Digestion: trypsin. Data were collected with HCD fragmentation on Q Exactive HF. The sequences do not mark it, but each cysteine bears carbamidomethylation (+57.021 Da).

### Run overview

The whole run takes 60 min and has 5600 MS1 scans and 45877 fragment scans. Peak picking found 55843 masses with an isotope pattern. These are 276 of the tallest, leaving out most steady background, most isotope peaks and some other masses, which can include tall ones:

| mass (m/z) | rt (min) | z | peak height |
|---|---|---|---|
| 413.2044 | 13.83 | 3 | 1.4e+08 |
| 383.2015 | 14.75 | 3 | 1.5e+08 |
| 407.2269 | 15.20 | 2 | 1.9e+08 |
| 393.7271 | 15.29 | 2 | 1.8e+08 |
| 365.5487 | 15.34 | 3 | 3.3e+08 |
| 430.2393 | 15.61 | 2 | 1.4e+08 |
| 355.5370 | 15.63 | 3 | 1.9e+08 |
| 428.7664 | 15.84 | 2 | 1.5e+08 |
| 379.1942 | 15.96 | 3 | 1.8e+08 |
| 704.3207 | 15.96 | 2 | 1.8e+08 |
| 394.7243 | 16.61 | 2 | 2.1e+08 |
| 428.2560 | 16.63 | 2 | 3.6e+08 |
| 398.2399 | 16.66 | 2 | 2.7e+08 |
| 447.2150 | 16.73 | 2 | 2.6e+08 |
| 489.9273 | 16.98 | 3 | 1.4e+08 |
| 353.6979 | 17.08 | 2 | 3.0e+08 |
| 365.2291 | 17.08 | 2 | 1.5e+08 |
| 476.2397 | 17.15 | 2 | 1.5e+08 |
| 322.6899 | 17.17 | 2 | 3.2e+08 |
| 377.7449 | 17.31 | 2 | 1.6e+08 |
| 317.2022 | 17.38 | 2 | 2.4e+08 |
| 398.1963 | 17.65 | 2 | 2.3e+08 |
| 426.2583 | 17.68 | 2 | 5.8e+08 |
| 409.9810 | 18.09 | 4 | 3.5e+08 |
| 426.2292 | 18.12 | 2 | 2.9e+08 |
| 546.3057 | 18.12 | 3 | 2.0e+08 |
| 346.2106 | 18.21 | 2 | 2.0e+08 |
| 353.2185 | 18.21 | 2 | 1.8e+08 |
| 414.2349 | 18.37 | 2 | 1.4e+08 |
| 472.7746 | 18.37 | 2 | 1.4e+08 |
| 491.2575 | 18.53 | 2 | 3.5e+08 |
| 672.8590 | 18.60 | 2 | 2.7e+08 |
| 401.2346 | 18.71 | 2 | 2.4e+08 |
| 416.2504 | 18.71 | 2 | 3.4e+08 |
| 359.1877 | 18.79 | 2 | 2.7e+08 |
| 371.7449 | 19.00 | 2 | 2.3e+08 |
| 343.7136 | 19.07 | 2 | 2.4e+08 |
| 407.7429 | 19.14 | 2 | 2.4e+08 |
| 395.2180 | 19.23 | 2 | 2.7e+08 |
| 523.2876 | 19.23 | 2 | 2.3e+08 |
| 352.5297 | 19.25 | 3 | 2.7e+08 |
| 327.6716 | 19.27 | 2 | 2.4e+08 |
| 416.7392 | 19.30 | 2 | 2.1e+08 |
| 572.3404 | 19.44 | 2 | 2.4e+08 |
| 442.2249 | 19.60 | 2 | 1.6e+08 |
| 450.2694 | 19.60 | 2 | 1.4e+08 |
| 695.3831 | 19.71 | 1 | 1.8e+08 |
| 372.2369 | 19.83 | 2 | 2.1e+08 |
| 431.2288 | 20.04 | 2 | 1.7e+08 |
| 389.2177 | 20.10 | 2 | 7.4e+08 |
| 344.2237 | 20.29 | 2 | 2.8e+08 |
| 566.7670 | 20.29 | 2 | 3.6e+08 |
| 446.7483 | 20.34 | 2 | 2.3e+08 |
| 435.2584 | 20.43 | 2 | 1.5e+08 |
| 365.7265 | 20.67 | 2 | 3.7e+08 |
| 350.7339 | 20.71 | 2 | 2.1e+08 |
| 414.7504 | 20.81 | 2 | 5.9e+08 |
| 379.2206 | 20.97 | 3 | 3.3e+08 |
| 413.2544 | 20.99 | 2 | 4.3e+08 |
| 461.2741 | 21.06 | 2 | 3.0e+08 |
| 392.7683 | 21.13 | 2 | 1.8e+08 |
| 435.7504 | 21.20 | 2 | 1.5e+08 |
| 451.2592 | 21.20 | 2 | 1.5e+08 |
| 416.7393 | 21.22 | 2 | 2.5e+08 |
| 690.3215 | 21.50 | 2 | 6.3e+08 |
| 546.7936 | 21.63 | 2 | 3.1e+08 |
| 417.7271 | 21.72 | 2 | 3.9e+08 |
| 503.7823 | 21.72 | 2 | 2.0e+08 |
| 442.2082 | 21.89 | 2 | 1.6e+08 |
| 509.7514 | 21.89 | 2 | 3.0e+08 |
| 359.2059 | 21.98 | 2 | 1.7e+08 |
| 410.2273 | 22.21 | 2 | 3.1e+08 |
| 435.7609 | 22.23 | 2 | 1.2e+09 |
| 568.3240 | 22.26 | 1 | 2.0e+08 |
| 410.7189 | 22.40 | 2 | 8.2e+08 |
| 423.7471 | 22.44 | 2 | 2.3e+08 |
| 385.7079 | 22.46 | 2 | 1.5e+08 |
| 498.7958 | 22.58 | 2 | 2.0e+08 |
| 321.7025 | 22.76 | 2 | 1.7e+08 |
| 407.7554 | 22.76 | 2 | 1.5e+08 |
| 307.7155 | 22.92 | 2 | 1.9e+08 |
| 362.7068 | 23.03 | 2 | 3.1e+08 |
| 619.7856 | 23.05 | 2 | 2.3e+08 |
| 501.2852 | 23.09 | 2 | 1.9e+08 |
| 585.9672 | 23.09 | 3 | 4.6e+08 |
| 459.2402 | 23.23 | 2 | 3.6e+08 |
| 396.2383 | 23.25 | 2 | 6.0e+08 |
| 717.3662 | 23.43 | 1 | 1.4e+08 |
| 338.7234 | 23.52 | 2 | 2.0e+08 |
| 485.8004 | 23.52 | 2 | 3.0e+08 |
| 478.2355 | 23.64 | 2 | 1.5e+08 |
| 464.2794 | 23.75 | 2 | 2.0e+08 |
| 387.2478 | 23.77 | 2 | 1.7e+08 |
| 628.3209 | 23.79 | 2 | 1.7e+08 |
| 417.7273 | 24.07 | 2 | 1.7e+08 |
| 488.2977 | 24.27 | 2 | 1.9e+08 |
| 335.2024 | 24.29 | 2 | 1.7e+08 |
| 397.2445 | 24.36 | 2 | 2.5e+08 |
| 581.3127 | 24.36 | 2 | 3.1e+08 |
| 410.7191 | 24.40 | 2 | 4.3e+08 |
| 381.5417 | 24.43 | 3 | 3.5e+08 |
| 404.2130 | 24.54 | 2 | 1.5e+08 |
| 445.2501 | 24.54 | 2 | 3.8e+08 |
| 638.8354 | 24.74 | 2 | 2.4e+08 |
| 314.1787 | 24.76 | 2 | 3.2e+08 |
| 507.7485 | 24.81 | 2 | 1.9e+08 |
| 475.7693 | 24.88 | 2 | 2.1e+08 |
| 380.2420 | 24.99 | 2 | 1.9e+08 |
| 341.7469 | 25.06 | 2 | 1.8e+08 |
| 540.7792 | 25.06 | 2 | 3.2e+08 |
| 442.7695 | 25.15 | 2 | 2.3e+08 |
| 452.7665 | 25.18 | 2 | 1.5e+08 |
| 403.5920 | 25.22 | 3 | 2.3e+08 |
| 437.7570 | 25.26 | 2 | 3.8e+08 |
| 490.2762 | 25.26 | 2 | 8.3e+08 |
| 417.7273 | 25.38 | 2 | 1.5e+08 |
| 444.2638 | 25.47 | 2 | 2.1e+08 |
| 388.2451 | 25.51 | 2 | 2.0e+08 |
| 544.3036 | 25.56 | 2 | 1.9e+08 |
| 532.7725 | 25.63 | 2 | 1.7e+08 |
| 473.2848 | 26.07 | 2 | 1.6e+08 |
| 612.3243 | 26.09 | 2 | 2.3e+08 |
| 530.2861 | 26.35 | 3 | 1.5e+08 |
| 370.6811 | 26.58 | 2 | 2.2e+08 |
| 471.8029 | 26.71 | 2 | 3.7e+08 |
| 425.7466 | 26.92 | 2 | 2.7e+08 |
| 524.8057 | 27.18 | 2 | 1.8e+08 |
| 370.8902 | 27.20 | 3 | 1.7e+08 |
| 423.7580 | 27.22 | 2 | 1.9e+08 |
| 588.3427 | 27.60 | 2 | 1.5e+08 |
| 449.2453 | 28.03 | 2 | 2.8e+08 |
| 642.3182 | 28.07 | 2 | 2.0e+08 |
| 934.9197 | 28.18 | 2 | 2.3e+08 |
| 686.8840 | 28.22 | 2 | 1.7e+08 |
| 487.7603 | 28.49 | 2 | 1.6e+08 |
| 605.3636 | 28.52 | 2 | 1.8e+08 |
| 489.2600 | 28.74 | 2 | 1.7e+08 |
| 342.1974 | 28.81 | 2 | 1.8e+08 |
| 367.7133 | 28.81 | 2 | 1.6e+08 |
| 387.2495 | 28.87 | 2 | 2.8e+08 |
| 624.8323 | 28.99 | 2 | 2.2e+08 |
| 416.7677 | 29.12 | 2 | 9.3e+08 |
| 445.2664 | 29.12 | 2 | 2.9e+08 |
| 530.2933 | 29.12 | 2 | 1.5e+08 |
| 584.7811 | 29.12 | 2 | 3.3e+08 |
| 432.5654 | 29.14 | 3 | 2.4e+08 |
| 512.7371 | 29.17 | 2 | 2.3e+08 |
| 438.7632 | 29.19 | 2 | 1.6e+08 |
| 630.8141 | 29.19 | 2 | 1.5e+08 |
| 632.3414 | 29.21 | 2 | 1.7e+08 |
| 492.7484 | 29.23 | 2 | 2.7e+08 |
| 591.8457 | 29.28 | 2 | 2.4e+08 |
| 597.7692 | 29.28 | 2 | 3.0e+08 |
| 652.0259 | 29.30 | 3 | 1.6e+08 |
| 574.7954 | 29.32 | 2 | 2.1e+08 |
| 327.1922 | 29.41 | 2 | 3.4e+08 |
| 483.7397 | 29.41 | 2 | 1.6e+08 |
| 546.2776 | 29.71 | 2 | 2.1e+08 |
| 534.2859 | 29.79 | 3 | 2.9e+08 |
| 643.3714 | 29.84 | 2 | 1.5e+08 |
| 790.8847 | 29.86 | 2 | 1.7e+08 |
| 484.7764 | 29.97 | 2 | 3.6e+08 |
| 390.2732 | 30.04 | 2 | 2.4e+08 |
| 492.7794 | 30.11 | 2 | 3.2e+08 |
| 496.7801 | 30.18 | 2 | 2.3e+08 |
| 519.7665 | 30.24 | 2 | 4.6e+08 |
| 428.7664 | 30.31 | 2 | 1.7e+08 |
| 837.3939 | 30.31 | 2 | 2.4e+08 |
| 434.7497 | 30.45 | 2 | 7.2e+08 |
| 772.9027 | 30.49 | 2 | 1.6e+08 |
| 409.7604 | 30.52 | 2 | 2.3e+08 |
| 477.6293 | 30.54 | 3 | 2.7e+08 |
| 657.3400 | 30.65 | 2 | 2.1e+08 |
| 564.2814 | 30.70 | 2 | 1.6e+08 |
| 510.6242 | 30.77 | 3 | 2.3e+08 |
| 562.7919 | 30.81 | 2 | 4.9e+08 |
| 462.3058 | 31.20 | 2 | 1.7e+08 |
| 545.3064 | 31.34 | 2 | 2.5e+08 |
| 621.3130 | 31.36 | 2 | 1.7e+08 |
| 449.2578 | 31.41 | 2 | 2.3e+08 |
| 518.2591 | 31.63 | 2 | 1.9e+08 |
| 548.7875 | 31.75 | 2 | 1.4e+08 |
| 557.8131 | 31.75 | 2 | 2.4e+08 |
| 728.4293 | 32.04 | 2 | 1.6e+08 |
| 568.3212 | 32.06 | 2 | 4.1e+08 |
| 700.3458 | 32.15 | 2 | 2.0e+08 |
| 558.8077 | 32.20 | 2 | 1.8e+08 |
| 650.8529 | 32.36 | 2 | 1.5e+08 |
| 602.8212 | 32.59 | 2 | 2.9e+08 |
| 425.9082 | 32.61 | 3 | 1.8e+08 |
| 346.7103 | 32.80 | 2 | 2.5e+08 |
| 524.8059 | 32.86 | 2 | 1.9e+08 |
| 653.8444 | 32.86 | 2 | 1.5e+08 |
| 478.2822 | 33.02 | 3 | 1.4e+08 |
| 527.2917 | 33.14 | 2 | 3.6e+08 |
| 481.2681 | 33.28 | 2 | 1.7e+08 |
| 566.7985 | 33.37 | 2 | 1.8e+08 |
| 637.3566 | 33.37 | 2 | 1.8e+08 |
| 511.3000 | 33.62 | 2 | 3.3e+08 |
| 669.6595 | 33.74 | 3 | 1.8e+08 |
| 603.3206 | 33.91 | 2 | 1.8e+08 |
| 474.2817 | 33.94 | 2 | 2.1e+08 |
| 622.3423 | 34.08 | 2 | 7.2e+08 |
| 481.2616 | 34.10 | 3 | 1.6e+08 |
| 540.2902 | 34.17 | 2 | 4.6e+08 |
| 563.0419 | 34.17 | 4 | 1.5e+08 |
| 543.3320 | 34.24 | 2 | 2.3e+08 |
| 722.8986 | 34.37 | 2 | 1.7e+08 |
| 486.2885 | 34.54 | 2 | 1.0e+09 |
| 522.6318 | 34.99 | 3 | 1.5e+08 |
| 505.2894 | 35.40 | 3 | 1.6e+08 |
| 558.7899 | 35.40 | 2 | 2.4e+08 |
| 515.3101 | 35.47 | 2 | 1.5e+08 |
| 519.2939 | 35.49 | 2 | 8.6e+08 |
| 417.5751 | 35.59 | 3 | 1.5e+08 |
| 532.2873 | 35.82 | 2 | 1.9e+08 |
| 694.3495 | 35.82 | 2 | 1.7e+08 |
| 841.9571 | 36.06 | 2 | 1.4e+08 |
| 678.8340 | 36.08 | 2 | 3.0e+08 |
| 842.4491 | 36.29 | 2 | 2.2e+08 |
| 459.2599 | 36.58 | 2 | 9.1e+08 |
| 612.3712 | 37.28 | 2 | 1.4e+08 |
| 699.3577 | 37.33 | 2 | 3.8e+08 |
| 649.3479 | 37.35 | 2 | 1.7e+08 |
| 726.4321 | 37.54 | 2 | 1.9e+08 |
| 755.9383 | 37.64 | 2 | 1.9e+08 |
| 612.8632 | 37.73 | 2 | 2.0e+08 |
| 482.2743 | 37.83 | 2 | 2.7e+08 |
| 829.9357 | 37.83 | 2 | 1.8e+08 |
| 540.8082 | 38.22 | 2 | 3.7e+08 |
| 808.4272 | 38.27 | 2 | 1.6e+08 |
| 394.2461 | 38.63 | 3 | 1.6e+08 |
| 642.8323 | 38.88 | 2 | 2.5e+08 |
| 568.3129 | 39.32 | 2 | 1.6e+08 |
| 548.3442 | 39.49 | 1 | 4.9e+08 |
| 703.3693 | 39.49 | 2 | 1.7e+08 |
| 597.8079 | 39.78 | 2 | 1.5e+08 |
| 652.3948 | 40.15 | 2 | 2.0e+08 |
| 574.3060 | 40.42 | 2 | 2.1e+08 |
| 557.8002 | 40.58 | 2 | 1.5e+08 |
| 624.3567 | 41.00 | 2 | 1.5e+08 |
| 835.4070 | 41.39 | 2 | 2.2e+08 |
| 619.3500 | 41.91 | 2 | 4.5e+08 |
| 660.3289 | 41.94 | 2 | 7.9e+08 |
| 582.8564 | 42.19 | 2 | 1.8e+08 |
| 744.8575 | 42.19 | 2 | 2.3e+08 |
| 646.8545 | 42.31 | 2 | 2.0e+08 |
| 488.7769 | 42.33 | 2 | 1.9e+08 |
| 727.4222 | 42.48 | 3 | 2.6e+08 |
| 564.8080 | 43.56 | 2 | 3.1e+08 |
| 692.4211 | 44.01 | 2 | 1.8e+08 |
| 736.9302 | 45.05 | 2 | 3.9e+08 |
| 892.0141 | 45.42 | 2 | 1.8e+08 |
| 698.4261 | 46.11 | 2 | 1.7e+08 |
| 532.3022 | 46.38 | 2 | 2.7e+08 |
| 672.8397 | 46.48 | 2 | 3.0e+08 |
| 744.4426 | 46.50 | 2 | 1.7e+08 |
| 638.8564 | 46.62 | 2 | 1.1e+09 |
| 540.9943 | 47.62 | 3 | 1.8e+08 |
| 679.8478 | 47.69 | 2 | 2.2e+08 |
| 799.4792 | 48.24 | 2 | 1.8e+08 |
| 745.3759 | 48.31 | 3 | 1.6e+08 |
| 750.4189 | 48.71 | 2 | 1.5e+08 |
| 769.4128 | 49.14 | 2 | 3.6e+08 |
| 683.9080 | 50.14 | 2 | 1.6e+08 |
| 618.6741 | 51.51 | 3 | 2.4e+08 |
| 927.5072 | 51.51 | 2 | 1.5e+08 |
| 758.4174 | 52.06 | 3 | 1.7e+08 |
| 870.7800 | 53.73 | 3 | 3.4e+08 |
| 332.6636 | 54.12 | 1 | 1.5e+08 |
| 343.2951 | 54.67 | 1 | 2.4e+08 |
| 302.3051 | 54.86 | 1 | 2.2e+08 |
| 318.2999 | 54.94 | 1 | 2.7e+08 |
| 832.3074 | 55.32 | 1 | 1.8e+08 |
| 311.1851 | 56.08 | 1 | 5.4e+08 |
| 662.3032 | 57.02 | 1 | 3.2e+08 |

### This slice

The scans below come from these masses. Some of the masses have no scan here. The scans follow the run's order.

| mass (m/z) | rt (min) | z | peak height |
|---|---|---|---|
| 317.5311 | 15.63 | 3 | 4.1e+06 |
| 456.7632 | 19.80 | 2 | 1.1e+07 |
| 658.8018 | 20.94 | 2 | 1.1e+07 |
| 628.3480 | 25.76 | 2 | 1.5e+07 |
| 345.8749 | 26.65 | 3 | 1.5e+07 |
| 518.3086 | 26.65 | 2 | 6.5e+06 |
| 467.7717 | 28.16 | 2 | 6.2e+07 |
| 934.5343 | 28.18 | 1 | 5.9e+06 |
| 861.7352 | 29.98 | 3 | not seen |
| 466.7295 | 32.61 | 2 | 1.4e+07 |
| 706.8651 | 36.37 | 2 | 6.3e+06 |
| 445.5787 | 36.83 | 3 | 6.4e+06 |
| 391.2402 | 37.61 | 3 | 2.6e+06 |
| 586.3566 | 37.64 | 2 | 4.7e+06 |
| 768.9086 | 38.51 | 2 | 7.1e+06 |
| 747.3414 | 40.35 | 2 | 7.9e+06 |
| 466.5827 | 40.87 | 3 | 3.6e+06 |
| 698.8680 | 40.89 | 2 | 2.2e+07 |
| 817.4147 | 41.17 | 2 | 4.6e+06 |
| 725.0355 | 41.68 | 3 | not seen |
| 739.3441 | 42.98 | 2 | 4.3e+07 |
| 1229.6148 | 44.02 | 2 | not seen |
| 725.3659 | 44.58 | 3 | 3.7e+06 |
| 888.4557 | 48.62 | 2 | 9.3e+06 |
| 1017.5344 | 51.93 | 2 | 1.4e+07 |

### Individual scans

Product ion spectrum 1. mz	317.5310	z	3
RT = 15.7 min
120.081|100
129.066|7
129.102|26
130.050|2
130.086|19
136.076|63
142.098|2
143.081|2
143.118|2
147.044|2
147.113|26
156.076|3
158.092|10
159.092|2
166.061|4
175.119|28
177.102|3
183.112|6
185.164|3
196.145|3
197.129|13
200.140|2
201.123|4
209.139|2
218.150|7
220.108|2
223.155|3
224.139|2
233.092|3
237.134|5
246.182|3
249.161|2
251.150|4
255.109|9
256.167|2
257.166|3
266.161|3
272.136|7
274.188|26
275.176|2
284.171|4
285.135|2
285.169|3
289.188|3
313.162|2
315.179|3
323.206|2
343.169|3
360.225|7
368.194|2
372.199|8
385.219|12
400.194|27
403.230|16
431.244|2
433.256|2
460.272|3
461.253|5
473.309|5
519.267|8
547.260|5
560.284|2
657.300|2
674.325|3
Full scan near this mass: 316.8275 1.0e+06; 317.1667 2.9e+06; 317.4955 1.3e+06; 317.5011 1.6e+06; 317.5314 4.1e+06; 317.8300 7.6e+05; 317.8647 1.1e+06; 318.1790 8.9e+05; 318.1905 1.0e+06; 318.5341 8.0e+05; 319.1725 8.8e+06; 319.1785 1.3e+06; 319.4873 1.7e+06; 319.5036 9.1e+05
Possible sequences: {"QIVHIAAAK": 0.99}
Fragment annotation: [(147.113, "y1"), (218.150, "y2"), (289.188, "y3"), (360.225, "y4"), (473.309, "y5"), (129.102, "y1-H2O"), (130.086, "y1-NH3"), (200.140, "y2-H2O"), (201.123, "y2-NH3"), (224.139, "b2-H2O"), (323.206, "b3-H2O"), (460.272, "b4-H2O"), (461.253, "b4-NH3")]

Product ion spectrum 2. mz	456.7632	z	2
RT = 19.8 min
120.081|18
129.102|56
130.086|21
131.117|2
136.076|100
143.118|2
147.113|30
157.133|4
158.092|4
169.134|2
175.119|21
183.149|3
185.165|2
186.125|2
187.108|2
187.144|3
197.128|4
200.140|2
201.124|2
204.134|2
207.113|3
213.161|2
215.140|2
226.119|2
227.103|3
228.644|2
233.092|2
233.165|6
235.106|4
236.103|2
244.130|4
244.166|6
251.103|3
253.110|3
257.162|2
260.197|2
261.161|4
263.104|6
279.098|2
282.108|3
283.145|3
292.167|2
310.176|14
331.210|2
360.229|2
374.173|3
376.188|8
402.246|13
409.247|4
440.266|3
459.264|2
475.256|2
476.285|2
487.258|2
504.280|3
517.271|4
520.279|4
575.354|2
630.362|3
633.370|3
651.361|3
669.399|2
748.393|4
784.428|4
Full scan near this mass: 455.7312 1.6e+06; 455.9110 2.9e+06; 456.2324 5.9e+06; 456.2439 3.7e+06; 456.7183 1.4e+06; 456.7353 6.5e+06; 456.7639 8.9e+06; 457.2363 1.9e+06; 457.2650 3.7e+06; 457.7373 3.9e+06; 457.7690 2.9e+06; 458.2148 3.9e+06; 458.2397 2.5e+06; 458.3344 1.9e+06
Possible sequences: {"KDFIVYK": 0.99}
Fragment annotation: [(147.113, "y1"), (310.176, "y2"), (409.247, "y3"), (669.399, "y5"), (784.428, "y6"), (244.130, "b2"), (504.280, "b4"), (129.102, "y1-H2O"), (130.086, "y1-NH3"), (292.167, "y2-H2O"), (226.119, "b2-H2O"), (227.103, "b2-NH3"), (374.173, "b3-NH3"), (487.258, "b4-NH3"), (476.285, "a4"), (185.165, "int(IV-CO)"), (213.161, "int(IV)"), (233.165, "int(FI-CO)"), (235.106, "int(DF-CO)"), (261.161, "int(FI)"), (263.104, "int(DF)"), (360.229, "int(FIV)"), (376.188, "int(DFI)"), (475.256, "int(DFIV)"), (120.081, "Imm-F"), (136.076, "Imm-Y")]

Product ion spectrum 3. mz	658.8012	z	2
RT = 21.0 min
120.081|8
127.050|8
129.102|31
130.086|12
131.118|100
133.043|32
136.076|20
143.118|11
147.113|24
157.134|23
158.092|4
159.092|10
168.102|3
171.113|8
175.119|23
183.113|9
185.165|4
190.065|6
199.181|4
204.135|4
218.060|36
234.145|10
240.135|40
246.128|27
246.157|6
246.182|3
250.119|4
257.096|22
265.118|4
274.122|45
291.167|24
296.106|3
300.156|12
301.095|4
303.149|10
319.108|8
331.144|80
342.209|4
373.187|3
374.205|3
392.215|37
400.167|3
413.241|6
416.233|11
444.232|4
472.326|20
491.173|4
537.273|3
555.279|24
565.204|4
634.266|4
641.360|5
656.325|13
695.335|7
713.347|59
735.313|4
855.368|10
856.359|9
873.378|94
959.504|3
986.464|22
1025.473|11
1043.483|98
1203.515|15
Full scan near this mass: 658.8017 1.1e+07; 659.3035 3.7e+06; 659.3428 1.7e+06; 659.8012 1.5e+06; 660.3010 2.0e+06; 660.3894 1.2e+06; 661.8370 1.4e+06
Possible sequences: {"LCGLCGTYTGSK": 0.99}
Fragment annotation: [(147.113, "y1"), (234.145, "y2"), (291.167, "y3"), (392.215, "y4"), (555.279, "y5"), (656.325, "y6"), (713.347, "y7"), (873.378, "y8"), (986.464, "y9"), (1043.483, "y10"), (1203.515, "y11"), (274.122, "b2"), (331.144, "b3"), (444.232, "b4"), (129.102, "y1-H2O"), (130.086, "y1-NH3"), (374.205, "y4-H2O"), (695.335, "y7-H2O"), (855.368, "y8-H2O"), (856.359, "y8-NH3"), (1025.473, "y10-H2O"), (246.128, "a2"), (303.149, "a3"), (416.233, "a4"), (143.118, "int(GL-CO)"), (171.113, "int(GL)"), (190.065, "int(CG-CO)"), (218.060, "int(CG)"), (265.118, "int(TY)"), (301.095, "int(CGT-H2O)"), (319.108, "int(CGT)"), (491.173, "int(CGLC)"), (133.043, "Imm-C(cam)"), (136.076, "Imm-Y")]

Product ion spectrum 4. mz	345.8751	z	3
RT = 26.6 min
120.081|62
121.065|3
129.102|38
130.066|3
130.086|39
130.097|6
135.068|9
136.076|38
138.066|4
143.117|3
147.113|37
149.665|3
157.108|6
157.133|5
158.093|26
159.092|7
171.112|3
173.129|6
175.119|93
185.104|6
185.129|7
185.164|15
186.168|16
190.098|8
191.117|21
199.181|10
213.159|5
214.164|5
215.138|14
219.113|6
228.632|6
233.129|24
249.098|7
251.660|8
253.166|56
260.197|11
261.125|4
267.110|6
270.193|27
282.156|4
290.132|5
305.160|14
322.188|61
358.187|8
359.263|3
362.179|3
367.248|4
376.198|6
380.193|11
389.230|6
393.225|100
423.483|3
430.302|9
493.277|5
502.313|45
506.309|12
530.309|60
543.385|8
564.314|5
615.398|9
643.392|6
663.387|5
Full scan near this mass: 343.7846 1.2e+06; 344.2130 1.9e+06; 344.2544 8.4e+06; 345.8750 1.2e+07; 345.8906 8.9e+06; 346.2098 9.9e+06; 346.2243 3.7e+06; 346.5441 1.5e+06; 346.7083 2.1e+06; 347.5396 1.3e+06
Possible sequences: {"LRPYLAFR": 0.99}
Fragment annotation: [(175.119, "y1"), (322.188, "y2"), (393.225, "y3"), (506.309, "y4"), (270.193, "b2"), (367.248, "b3"), (530.309, "b4"), (643.392, "b5"), (157.108, "y1-H2O"), (158.093, "y1-NH3"), (305.160, "y2-NH3"), (376.198, "y3-NH3"), (253.166, "b2-NH3"), (502.313, "a4"), (615.398, "a5"), (157.133, "int(LA-CO)"), (185.129, "int(LA)"), (191.117, "int(AF-CO)"), (219.113, "int(AF)"), (233.129, "int(PY-CO)"), (261.125, "int(PY)"), (120.081, "Imm-F"), (136.076, "Imm-Y")]

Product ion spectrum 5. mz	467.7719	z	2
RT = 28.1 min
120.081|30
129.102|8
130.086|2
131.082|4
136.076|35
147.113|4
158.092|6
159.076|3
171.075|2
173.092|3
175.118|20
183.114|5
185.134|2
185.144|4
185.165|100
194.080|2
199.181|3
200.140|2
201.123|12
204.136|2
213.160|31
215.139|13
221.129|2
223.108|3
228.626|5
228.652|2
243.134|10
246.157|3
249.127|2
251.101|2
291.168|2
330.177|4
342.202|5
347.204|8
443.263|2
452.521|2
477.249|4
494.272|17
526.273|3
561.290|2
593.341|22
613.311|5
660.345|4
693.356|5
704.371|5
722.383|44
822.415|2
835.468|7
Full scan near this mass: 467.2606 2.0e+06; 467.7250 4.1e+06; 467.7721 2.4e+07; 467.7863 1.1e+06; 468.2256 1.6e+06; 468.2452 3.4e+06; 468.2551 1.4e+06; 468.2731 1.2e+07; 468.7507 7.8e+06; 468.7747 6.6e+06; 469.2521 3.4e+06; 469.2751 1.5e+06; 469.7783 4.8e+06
Possible sequences: {"VLEVFTAR": 0.99}
Fragment annotation: [(175.118, "y1"), (246.157, "y2"), (347.204, "y3"), (494.272, "y4"), (593.341, "y5"), (722.383, "y6"), (835.468, "y7"), (213.160, "b2"), (342.202, "b3"), (158.092, "y1-NH3"), (330.177, "y3-NH3"), (477.249, "y4-NH3"), (704.371, "y6-H2O"), (185.165, "a2"), (173.092, "int(TA)"), (215.139, "int(LE-CO)"), (243.134, "int(LE)"), (120.081, "Imm-F")]

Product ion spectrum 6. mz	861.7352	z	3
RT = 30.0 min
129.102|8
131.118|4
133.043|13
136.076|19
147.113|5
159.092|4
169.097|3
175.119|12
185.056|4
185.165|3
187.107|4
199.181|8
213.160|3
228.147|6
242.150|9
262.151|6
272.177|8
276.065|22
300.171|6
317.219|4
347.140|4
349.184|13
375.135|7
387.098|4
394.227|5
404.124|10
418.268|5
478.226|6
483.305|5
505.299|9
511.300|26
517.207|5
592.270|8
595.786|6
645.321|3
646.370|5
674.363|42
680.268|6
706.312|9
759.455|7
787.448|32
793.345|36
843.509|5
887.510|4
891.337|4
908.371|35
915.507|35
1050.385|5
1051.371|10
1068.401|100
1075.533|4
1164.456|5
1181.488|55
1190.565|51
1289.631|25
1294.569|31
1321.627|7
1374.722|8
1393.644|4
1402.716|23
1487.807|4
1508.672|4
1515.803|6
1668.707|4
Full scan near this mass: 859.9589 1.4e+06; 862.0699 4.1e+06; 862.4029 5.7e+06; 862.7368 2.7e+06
Possible sequences: {"RAPSVYLQCDVLICDSNNESSR": 0.99}
Fragment annotation: [(175.119, "y1"), (262.151, "y2"), (349.184, "y3"), (478.226, "y4"), (592.270, "y5"), (706.312, "y6"), (793.345, "y7"), (908.371, "y8"), (1068.401, "y9"), (1181.488, "y10"), (1294.569, "y11"), (1393.644, "y12"), (1508.672, "y13"), (1668.707, "y14"), (228.147, "b2"), (511.300, "b5"), (674.363, "b6"), (787.448, "b7"), (394.227, "b7(2+)"), (915.507, "b8"), (1075.533, "b9"), (1190.565, "b10"), (595.786, "b10(2+)"), (1289.631, "b11"), (645.321, "b11(2+)"), (1402.716, "b12"), (1515.803, "b13"), (1050.385, "y9-H2O"), (1051.371, "y9-NH3"), (1164.456, "y10-NH3"), (483.305, "a5"), (646.370, "a6"), (759.455, "a7"), (887.510, "a8"), (1374.722, "a12"), (1487.807, "a13"), (169.097, "int(AP)"), (185.165, "int(VL-CO)"), (187.107, "int(SV)"), (213.160, "int(VL)"), (242.150, "int(LQ)"), (276.065, "int(CD)"), (375.135, "int(CDV)"), (404.124, "int(QCD)"), (517.207, "int(LQCD)"), (133.043, "Imm-C(cam)"), (136.076, "Imm-Y")]

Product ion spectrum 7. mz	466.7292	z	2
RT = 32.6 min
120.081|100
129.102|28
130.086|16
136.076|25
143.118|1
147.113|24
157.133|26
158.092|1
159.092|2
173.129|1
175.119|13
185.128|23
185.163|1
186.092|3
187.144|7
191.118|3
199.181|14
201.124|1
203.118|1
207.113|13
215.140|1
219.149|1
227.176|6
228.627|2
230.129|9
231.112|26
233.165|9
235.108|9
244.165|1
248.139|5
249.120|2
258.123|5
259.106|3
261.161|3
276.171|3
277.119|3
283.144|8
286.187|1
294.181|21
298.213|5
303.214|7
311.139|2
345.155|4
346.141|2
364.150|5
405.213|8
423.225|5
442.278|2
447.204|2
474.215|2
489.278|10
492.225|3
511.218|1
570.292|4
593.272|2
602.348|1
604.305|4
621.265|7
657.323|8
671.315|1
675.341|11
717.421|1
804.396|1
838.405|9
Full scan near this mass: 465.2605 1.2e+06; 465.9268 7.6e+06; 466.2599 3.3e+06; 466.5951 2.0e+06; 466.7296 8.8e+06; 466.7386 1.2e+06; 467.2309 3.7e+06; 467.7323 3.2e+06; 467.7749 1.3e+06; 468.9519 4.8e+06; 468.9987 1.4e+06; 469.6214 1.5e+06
Possible sequences: {"QFSFEFK": 0.99}
Fragment annotation: [(147.113, "y1"), (294.181, "y2"), (423.225, "y3"), (570.292, "y4"), (657.323, "y5"), (804.396, "y6"), (129.102, "y1-H2O"), (130.086, "y1-NH3"), (276.171, "y2-H2O"), (405.213, "y3-H2O"), (258.123, "b2-H2O"), (259.106, "b2-NH3"), (345.155, "b3-H2O"), (346.141, "b3-NH3"), (492.225, "b4-H2O"), (621.265, "b5-H2O"), (248.139, "a2"), (207.113, "int(FS-CO)"), (235.108, "int(FS)"), (277.119, "int(FE)"), (364.150, "int(SFE)"), (511.218, "int(FSFE)"), (120.081, "Imm-F")]
Further peaks fit a co-eluting peptide: IALLFYADGEKR, 3+, precursor 465.93. Ions: y1 175.119, b2 185.128, b3 298.213, y2 303.214, y4 489.278, y5 604.305, y6 675.341, y7 838.405

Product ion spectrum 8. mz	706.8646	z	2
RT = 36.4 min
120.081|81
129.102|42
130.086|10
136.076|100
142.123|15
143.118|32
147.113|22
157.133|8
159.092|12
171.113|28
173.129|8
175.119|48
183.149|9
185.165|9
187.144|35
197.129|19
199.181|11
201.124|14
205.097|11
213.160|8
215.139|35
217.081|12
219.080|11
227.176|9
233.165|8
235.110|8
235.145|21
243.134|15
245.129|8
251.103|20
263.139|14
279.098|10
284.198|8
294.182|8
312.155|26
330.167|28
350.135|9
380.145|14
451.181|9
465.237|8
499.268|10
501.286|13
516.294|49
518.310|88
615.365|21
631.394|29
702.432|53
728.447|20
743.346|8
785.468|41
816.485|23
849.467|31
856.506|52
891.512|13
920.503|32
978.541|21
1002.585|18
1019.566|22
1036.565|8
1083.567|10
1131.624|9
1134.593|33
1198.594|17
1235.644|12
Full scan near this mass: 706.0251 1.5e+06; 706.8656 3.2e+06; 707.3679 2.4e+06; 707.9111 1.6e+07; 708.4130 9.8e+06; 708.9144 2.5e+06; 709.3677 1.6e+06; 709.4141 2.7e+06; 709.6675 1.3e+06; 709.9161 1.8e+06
Possible sequences: {"ITDYAM(+15.99)ALPFVR": 0.99}
Fragment annotation: [(175.119, "y1"), (518.310, "y4"), (631.394, "y5"), (702.432, "y6"), (849.467, "y7"), (920.503, "y8"), (1083.567, "y9"), (1198.594, "y10"), (215.139, "b2"), (330.167, "b3"), (501.286, "y4-NH3"), (785.468, "y7-CH4SO"), (856.506, "y8-CH4SO"), (1019.566, "y9-CH4SO"), (1134.593, "y10-CH4SO"), (1235.644, "y11-CH4SO"), (197.129, "b2-H2O"), (312.155, "b3-H2O"), (187.144, "a2"), (217.081, "int(TD)"), (219.080, "int(AM(+15.99))"), (235.110, "int(YA)"), (245.129, "int(PF)"), (251.103, "int(DY-CO)"), (279.098, "int(DY)"), (350.135, "int(DYA)"), (380.145, "int(TDY)"), (451.181, "int(TDYA)"), (120.081, "Imm-F"), (136.076, "Imm-Y")]

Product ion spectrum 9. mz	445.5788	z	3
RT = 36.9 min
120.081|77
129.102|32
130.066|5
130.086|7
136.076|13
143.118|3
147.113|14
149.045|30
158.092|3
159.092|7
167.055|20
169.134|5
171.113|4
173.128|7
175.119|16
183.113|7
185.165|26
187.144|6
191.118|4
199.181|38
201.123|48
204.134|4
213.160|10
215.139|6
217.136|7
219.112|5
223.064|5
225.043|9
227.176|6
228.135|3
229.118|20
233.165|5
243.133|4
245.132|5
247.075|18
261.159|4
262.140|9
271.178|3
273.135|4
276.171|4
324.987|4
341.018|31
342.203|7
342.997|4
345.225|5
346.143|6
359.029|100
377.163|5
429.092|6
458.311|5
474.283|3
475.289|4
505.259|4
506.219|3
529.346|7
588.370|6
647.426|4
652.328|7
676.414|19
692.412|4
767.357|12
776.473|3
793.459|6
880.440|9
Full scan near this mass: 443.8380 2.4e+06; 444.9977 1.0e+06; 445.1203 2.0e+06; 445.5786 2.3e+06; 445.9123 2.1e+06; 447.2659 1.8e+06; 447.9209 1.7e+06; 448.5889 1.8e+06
Possible sequences: {"LLDLLDFKDDK": 0.50, "LIDLLDFKDDK": 0.50}
Leucine and isoleucine cannot be told apart here.
Fragment annotation, assuming the first: [(147.113, "y1"), (262.140, "y2"), (377.163, "y3"), (505.259, "y4"), (652.328, "y5"), (767.357, "y6"), (880.440, "y7"), (227.176, "b2"), (342.203, "b3"), (129.102, "y1-H2O"), (130.086, "y1-NH3"), (199.181, "a2"), (120.081, "Imm-F")]

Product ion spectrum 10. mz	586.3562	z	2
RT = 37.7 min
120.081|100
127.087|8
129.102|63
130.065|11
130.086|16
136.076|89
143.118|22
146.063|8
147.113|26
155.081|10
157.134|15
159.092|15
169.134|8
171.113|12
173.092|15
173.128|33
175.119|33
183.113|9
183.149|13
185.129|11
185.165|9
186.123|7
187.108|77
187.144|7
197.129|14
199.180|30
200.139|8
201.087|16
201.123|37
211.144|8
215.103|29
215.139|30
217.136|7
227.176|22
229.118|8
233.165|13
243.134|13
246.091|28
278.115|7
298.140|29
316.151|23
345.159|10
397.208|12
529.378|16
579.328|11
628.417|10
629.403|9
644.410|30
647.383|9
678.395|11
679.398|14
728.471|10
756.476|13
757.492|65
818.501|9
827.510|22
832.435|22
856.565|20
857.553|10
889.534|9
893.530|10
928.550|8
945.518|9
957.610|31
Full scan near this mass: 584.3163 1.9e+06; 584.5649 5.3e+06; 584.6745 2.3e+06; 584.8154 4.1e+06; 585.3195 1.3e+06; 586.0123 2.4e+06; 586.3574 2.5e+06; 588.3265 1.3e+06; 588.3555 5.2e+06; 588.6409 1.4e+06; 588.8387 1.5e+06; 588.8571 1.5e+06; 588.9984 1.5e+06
Possible sequences: {"DVTVLDLLRK": 0.99}
Fragment annotation: [(147.113, "y1"), (529.378, "y4"), (644.410, "y5"), (757.492, "y6"), (856.565, "y7"), (957.610, "y8"), (215.103, "b2"), (316.151, "b3"), (129.102, "y1-H2O"), (130.086, "y1-NH3"), (298.140, "b3-H2O"), (397.208, "b4-H2O"), (187.108, "a2")]

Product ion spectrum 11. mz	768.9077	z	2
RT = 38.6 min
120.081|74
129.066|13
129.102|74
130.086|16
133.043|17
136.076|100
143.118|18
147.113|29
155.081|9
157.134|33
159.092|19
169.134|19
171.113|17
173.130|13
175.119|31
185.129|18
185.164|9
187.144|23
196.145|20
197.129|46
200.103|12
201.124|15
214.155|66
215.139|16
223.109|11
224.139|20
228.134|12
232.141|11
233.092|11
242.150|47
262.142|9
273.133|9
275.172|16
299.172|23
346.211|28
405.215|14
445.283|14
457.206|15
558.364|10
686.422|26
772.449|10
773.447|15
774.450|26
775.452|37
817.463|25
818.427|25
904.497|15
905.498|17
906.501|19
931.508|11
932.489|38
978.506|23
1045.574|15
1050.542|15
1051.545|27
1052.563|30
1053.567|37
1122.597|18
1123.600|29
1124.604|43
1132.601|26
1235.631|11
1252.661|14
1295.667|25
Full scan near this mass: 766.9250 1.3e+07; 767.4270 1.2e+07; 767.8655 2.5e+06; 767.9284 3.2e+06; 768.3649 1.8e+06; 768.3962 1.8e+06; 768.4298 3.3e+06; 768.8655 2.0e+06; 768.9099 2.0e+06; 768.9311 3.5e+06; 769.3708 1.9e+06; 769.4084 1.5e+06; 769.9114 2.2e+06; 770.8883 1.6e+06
Possible sequences: {"QLYSLDMGALVAGAK": 0.99}
Fragment annotation: [(147.113, "y1"), (275.172, "y3"), (346.211, "y4"), (445.283, "y5"), (558.364, "y6"), (686.422, "y8"), (817.463, "y9"), (932.489, "y10"), (1045.574, "y11"), (1132.601, "y12"), (1295.667, "y13"), (242.150, "b2"), (405.215, "b3"), (129.102, "y1-H2O"), (130.086, "y1-NH3"), (201.124, "y2-NH3"), (224.139, "b2-H2O"), (214.155, "a2"), (200.103, "int(AGA)"), (228.134, "int(VAG)"), (299.172, "int(VAGA)"), (136.076, "Imm-Y")]

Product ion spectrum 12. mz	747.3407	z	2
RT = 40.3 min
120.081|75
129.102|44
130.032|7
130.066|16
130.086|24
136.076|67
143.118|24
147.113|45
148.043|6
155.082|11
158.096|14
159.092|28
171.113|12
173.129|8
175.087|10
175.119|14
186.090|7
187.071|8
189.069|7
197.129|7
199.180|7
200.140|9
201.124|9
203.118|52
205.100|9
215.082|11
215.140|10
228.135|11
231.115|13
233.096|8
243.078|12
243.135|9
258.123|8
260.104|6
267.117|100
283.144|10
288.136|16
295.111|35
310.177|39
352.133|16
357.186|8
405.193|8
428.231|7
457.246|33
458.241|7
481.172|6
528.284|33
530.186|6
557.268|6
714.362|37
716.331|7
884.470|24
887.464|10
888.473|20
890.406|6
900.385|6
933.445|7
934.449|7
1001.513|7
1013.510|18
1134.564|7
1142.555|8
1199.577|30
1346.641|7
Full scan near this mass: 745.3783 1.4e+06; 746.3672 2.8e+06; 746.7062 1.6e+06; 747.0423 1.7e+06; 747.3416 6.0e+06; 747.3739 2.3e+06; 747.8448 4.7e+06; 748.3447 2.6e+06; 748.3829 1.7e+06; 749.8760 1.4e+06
Possible sequences: {"M(+15.99)FGEEGIWAFYK": 0.99}
Fragment annotation: [(147.113, "y1"), (310.177, "y2"), (457.246, "y3"), (528.284, "y4"), (714.362, "y5"), (884.470, "y7"), (1013.510, "y8"), (1142.555, "y9"), (1199.577, "y10"), (1346.641, "y11"), (295.111, "b2"), (352.133, "b3"), (481.172, "b4"), (129.102, "y1-H2O"), (130.086, "y1-NH3"), (231.115, "b2-CH4SO"), (288.136, "b3-CH4SO"), (716.331, "b7-CH4SO"), (267.117, "a2"), (143.118, "int(GI-CO)"), (171.113, "int(GI)"), (187.071, "int(GE)"), (205.100, "int(FG)"), (258.123, "int(WA)"), (405.193, "int(WAF)"), (428.231, "int(GIWA)"), (120.081, "Imm-F"), (136.076, "Imm-Y"), (159.092, "Imm-W")]

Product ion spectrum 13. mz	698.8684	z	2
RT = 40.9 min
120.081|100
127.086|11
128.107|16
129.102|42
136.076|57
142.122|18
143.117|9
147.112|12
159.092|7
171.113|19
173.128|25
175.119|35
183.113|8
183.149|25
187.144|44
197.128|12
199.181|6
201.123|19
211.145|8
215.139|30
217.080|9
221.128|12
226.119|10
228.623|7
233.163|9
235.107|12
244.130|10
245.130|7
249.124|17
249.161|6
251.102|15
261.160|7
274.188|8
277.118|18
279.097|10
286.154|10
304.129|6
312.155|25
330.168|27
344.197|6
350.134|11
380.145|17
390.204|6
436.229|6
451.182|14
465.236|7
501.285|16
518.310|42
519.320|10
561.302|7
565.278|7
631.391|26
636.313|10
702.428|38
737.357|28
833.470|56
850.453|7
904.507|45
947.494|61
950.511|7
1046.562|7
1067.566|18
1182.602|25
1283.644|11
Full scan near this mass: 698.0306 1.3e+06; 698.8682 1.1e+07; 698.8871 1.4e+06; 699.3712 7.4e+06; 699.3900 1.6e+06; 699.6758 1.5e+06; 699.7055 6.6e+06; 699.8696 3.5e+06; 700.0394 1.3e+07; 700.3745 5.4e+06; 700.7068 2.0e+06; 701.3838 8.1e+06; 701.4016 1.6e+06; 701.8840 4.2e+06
Compared with scan 8, this peptide measures about 15.99 Da lighter. The peaks in common include scan 8's b2, b3, y1, y4, y5 and y6. Moved by the same mass: that scan's y7 to 833.470, y8 to 904.507, y9 to 1067.566, y10 to 1182.602.
Possible sequences: {"ITDYAMALPFVR": 0.99}
Fragment annotation: [(175.119, "y1"), (274.188, "y2"), (518.310, "y4"), (631.391, "y5"), (702.428, "y6"), (833.470, "y7"), (904.507, "y8"), (1067.566, "y9"), (1182.602, "y10"), (1283.644, "y11"), (215.139, "b2"), (330.168, "b3"), (501.285, "y4-NH3"), (197.128, "b2-H2O"), (312.155, "b3-H2O"), (187.144, "a2"), (183.149, "int(LP-CO)"), (211.145, "int(LP)"), (217.080, "int(TD)"), (235.107, "int(YA)"), (245.130, "int(PF)"), (251.102, "int(DY-CO)"), (279.097, "int(DY)"), (344.197, "int(PFV)"), (350.134, "int(DYA)"), (380.145, "int(TDY)"), (451.182, "int(TDYA)"), (120.081, "Imm-F"), (136.076, "Imm-Y")]

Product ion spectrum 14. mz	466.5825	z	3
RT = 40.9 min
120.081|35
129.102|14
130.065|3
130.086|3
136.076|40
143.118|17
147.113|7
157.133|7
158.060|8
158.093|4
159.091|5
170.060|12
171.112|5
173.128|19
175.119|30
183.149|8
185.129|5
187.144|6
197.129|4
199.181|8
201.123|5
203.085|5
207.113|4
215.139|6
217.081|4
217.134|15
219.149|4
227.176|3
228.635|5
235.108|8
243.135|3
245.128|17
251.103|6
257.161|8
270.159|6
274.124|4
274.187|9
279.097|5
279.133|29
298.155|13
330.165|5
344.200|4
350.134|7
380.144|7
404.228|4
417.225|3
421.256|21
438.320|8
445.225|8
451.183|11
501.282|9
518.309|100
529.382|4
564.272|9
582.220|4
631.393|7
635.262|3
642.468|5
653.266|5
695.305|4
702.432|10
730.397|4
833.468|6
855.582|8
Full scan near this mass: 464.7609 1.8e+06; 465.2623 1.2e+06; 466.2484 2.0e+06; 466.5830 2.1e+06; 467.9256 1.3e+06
Possible sequences: {"ITDYAMALPFVR picked at isotope +1": 0.99}
Fragment annotation: [(175.119, "y1"), (274.187, "y2"), (421.256, "y3"), (518.309, "y4"), (631.393, "y5"), (702.432, "y6"), (833.468, "y7"), (215.139, "b2"), (330.165, "b3"), (564.272, "b5"), (695.305, "b6"), (158.093, "y1-NH3"), (257.161, "y2-NH3"), (404.228, "y3-NH3"), (501.282, "y4-NH3"), (197.129, "b2-H2O"), (187.144, "a2"), (157.133, "int(AL-CO)"), (185.129, "int(AL)"), (203.085, "int(AM)"), (207.113, "int(YA-CO)"), (217.081, "int(TD)"), (217.134, "int(PF-CO)"), (235.108, "int(YA)"), (245.128, "int(PF)"), (251.103, "int(DY-CO)"), (274.124, "int(AMA)"), (279.097, "int(DY)"), (350.134, "int(DYA)"), (380.144, "int(TDY)"), (451.183, "int(TDYA)"), (120.081, "Imm-F"), (136.076, "Imm-Y")]

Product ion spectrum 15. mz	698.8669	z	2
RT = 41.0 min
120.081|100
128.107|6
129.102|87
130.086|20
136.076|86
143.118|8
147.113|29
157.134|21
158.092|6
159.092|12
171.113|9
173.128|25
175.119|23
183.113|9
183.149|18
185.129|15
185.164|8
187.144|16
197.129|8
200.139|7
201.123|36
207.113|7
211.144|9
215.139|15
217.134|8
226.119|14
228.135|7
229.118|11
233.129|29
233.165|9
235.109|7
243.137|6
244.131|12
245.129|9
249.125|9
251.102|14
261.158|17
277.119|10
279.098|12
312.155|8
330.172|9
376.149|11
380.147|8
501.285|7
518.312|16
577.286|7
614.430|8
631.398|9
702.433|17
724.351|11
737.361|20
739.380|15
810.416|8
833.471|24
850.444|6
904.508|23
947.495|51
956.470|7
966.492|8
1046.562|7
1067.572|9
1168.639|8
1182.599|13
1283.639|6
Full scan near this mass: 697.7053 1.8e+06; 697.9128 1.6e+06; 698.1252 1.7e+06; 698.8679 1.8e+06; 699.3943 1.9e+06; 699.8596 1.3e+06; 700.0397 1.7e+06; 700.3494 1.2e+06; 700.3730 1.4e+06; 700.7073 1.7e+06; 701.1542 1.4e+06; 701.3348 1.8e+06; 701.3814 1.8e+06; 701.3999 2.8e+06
The same precursor as scan 13 and at about the same time. Recurring here: that scan's y4, y5, y6, y7, y8, y9, y10 and y11.
Possible sequences: {"ITDYAMALPFVR": 0.99}
Fragment annotation: [(175.119, "y1"), (518.312, "y4"), (631.398, "y5"), (702.433, "y6"), (833.471, "y7"), (904.508, "y8"), (1067.572, "y9"), (1182.599, "y10"), (1283.639, "y11"), (215.139, "b2"), (158.092, "y1-NH3"), (501.285, "y4-NH3"), (197.129, "b2-H2O"), (312.155, "b3-H2O"), (187.144, "a2"), (380.147, "int(TDY)"), (120.081, "Imm-F"), (136.076, "Imm-Y")]

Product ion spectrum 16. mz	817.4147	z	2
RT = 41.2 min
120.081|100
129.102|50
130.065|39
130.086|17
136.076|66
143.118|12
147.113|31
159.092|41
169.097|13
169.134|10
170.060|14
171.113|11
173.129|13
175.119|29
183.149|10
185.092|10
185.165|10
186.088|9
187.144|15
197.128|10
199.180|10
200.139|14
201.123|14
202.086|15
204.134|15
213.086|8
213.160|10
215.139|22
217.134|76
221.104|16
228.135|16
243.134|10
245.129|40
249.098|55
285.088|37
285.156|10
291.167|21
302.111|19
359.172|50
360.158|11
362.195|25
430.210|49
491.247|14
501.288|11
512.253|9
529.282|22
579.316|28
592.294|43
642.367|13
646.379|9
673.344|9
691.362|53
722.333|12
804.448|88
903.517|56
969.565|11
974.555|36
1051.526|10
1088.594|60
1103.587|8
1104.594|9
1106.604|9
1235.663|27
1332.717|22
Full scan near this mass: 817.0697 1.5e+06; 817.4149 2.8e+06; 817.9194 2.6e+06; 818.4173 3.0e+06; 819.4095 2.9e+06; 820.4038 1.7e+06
Possible sequences: {"WDPFNAVIVTEASGK": 0.99}
Fragment annotation: [(147.113, "y1"), (204.134, "y2"), (291.167, "y3"), (491.247, "y5"), (592.294, "y6"), (691.362, "y7"), (804.448, "y8"), (903.517, "y9"), (974.555, "y10"), (1088.594, "y11"), (1235.663, "y12"), (1332.717, "y13"), (302.111, "b2"), (129.102, "y1-H2O"), (130.086, "y1-NH3"), (143.118, "int(AV-CO)"), (171.113, "int(AV)"), (173.129, "int(VT-CO)"), (185.092, "int(DP-CO)"), (185.165, "int(VI-CO)"), (186.088, "int(NA)"), (201.123, "int(VT)"), (213.086, "int(DP)"), (213.160, "int(VI)"), (217.134, "int(PF-CO)"), (245.129, "int(PF)"), (285.156, "int(NAV)"), (359.172, "int(PFN)"), (360.158, "int(DPF)"), (430.210, "int(PFNA)"), (120.081, "Imm-F"), (159.092, "Imm-W")]

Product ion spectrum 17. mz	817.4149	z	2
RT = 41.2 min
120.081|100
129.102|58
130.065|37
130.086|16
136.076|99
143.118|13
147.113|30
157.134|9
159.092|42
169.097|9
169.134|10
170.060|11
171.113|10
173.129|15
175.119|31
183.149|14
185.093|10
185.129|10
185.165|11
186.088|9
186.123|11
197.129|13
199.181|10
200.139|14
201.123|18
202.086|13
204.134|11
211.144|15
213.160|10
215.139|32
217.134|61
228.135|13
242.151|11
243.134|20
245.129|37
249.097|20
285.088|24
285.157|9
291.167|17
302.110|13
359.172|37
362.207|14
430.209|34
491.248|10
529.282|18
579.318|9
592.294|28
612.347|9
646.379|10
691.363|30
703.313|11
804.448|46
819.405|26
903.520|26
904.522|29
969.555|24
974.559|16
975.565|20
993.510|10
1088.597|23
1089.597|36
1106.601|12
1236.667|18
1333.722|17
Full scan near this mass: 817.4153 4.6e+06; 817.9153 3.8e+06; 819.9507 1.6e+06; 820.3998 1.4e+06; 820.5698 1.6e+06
The same precursor as scan 16 and at about the same time. Shared peaks include that scan's y3, y5, y6, y7, y8, y9, y10 and y11.
Possible sequences: {"WDPFNAVIVTEASGK": 0.99}
Fragment annotation: [(147.113, "y1"), (204.134, "y2"), (291.167, "y3"), (362.207, "y4"), (491.248, "y5"), (592.294, "y6"), (691.363, "y7"), (804.448, "y8"), (903.520, "y9"), (974.559, "y10"), (1088.597, "y11"), (302.110, "b2"), (129.102, "y1-H2O"), (130.086, "y1-NH3"), (186.123, "y2-H2O"), (285.157, "int(NAV)"), (359.172, "int(PFN)"), (430.209, "int(PFNA)"), (120.081, "Imm-F"), (159.092, "Imm-W"), (904.522, "y9 13C")]

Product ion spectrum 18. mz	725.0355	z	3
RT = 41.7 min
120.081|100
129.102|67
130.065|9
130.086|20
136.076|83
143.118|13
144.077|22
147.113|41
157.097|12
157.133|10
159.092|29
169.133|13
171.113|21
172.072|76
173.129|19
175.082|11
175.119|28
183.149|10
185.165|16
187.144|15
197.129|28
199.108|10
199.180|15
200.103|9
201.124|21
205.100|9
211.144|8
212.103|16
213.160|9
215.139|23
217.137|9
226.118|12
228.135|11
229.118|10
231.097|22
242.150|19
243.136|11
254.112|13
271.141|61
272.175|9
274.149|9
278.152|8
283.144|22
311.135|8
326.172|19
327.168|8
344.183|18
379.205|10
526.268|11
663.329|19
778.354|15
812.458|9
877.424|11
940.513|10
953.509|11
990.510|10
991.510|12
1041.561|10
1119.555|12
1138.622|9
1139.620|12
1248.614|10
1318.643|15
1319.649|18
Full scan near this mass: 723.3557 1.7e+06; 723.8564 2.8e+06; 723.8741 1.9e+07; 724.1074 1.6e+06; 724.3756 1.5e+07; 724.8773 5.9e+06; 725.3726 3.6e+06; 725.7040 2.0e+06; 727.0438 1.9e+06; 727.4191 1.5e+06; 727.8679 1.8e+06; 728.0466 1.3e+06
Possible sequences: {"NGVLTELQAQELVDHFTMK": 0.99}
Fragment annotation: [(147.113, "y1"), (278.152, "y2"), (379.205, "y3"), (526.268, "y4"), (663.329, "y5"), (778.354, "y6"), (877.424, "y7"), (990.510, "y8"), (1119.555, "y9"), (1318.643, "y11"), (172.072, "b2"), (271.141, "b3"), (129.102, "y1-H2O"), (130.086, "y1-NH3"), (254.112, "b3-NH3"), (144.077, "a2"), (326.172, "int(LTE-H2O)"), (344.183, "int(LTE)"), (120.081, "Imm-F"), (991.510, "y8 13C"), (1319.649, "y11 13C")]

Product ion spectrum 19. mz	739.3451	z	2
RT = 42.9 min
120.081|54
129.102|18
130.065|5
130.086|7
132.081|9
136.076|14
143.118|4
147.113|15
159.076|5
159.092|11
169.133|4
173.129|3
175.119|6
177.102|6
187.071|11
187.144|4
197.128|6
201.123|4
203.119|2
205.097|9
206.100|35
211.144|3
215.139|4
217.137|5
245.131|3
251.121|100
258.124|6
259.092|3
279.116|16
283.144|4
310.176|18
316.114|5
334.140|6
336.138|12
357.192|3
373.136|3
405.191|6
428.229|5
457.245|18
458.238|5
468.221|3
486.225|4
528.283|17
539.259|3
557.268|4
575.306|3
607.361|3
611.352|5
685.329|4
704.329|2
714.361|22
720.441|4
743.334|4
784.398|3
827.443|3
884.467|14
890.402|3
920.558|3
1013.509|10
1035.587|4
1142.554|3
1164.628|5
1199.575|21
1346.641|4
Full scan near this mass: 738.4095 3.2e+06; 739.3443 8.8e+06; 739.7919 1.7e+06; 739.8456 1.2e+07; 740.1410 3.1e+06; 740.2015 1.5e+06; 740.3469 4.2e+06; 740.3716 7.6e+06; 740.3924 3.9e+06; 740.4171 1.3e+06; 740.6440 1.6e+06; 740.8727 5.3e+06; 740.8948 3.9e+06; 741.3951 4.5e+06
Compared with scan 12, this peptide measures about 15.99 Da lighter. Shared peaks include scan 12's y3, y4, y5, y7, y8, y9, y10 and y11. Shifted by that mass: scan 12's b2 to 279.116, b3 to 336.138.
Possible sequences: {"MFGEEGIWAFYK": 0.99}
Fragment annotation: [(147.113, "y1"), (310.176, "y2"), (457.245, "y3"), (528.283, "y4"), (714.361, "y5"), (827.443, "y6"), (884.467, "y7"), (1013.509, "y8"), (1142.554, "y9"), (1199.575, "y10"), (1346.641, "y11"), (279.116, "b2"), (336.138, "b3"), (129.102, "y1-H2O"), (130.086, "y1-NH3"), (251.121, "a2"), (159.076, "int(GE-CO)"), (177.102, "int(FG-CO)"), (187.071, "int(GE)"), (205.097, "int(FG)"), (258.124, "int(WA)"), (259.092, "int(EE)"), (316.114, "int(GEE)"), (334.140, "int(FGE)"), (357.192, "int(GIW)"), (373.136, "int(GEEG)"), (405.191, "int(WAF)"), (428.229, "int(GIWA)"), (120.081, "Imm-F"), (136.076, "Imm-Y"), (159.092, "Imm-W")]

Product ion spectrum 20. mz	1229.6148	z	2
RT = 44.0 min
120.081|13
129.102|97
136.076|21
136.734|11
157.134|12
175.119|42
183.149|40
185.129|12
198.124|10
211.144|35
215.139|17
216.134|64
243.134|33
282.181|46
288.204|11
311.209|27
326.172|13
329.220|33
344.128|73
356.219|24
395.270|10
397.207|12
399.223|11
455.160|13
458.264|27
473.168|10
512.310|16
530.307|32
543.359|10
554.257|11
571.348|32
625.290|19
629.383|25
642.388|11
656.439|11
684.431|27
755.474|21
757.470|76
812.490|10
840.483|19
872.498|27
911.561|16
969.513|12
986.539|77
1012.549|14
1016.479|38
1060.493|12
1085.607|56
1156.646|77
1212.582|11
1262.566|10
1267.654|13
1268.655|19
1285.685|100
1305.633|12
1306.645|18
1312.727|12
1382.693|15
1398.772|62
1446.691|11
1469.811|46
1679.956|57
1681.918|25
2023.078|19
Possible sequences: unassigned

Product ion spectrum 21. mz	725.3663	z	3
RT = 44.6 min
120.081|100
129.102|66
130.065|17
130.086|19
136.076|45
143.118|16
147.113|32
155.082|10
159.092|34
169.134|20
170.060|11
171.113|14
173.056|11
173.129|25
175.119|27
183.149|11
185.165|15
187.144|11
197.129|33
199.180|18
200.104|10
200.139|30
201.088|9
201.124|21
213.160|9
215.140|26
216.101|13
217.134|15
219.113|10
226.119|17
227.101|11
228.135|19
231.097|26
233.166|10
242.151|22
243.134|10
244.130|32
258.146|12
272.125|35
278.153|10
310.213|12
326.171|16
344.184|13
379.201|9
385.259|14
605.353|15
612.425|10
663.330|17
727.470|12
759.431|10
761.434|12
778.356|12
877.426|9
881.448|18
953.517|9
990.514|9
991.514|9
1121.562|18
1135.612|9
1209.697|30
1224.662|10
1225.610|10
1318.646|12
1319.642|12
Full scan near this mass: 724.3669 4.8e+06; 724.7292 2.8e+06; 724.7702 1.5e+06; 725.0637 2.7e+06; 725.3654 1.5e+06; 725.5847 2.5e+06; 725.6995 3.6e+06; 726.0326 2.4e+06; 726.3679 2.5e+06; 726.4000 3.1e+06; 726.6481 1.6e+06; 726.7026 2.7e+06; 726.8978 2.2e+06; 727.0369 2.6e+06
Against scan 18, the neutral mass is about 0.99 Da heavier. The peaks in common include that scan's y1, y2, y3, y5, y6, y7, y8 and y11. Moved by the same mass: that scan's b3 to 272.125.
Possible sequences: {"N(+0.98)GVLTELQAQELVDHFTMK": 0.90}
Fragment annotation: [(147.113, "y1"), (278.153, "y2"), (379.201, "y3"), (663.330, "y5"), (778.356, "y6"), (877.426, "y7"), (990.514, "y8"), (1318.646, "y11"), (173.056, "b2"), (272.125, "b3"), (129.102, "y1-H2O"), (130.086, "y1-NH3"), (244.130, "a3"), (326.171, "int(LTE-H2O)"), (344.184, "int(LTE)"), (120.081, "Imm-F"), (991.514, "y8 13C"), (1319.642, "y11 13C")]

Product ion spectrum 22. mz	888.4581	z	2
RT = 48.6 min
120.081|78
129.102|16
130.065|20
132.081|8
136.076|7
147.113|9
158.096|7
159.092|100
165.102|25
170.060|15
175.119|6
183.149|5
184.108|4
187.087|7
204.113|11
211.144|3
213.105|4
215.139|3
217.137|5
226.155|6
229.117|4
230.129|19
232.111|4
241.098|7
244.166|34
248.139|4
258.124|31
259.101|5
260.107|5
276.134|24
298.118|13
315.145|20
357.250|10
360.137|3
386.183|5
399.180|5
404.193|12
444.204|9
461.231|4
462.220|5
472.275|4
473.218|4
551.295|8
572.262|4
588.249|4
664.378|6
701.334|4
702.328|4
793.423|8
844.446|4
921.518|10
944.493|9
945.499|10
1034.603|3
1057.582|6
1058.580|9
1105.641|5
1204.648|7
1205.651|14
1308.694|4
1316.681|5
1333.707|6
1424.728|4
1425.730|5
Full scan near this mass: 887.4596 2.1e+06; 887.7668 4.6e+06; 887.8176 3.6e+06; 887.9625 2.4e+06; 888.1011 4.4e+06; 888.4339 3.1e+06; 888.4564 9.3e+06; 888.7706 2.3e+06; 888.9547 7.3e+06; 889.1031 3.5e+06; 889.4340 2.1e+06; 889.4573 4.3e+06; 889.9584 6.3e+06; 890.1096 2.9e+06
Possible sequences: {"WAWQFLTEELDLPK": 0.99}
Fragment annotation: [(147.113, "y1"), (244.166, "y2"), (357.250, "y3"), (472.275, "y4"), (944.493, "y8"), (1057.582, "y9"), (1204.648, "y10"), (258.124, "b2"), (444.204, "b3"), (572.262, "b4"), (129.102, "y1-H2O"), (226.155, "y2-H2O"), (230.129, "a2"), (183.149, "int(LP-CO)"), (211.144, "int(LP)"), (215.139, "int(LT)"), (229.117, "int(LD)"), (248.139, "int(QF-CO)"), (276.134, "int(QF)"), (315.145, "int(WQ)"), (360.137, "int(TEE)"), (386.183, "int(AWQ)"), (120.081, "Imm-F"), (159.092, "Imm-W"), (945.499, "y8 13C")]

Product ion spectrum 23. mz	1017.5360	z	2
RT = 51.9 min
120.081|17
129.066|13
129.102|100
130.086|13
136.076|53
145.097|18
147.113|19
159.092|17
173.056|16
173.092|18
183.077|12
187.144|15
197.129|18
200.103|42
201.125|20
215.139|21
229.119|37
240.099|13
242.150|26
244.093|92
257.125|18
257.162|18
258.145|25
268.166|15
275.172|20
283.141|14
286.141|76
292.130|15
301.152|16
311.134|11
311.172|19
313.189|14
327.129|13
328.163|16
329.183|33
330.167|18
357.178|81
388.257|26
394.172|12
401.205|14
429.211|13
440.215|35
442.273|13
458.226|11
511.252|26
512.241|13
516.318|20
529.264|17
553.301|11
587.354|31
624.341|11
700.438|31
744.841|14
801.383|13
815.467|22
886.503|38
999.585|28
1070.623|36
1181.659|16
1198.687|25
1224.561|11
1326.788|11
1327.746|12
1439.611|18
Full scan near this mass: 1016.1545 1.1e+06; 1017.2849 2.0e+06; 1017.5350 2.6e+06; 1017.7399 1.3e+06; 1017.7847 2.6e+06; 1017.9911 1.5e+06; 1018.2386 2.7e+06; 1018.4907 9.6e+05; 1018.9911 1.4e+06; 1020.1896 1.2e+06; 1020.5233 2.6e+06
Possible sequences: no reliable match

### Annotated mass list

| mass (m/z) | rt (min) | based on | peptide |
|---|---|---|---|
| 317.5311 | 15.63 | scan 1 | QIVHIAAAK |
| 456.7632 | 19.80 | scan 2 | KDFIVYK |
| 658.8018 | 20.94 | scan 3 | LCGLCGTYTGSK |
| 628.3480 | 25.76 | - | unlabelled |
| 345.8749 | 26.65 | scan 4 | LRPYLAFR |
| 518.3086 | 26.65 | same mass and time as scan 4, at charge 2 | LRPYLAFR |
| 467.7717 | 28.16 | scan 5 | VLEVFTAR |
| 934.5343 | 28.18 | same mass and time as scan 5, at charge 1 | VLEVFTAR |
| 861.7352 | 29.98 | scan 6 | RAPSVYLQCDVLICDSNNESSR |
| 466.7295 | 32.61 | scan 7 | QFSFEFK |
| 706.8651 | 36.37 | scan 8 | ITDYAM(+15.99)ALPFVR |
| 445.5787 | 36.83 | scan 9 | LLDLLDFKDDK (I or L uncertain) |
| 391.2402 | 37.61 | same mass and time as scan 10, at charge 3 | DVTVLDLLRK |
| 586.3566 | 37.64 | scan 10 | DVTVLDLLRK |
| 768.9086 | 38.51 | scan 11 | QLYSLDMGALVAGAK |
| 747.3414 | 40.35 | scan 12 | M(+15.99)FGEEGIWAFYK |
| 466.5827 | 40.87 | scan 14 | ITDYAMALPFVR picked at isotope +1 |
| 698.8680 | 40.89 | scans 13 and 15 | ITDYAMALPFVR |
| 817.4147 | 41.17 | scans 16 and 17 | WDPFNAVIVTEASGK |
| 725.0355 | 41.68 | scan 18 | NGVLTELQAQELVDHFTMK |
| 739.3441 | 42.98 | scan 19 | MFGEEGIWAFYK |
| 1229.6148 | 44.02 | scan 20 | unlabelled |
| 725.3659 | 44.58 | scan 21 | N(+0.98)GVLTELQAQELVDHFTMK |
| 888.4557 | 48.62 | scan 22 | WAWQFLTEELDLPK |
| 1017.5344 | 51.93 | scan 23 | unlabelled |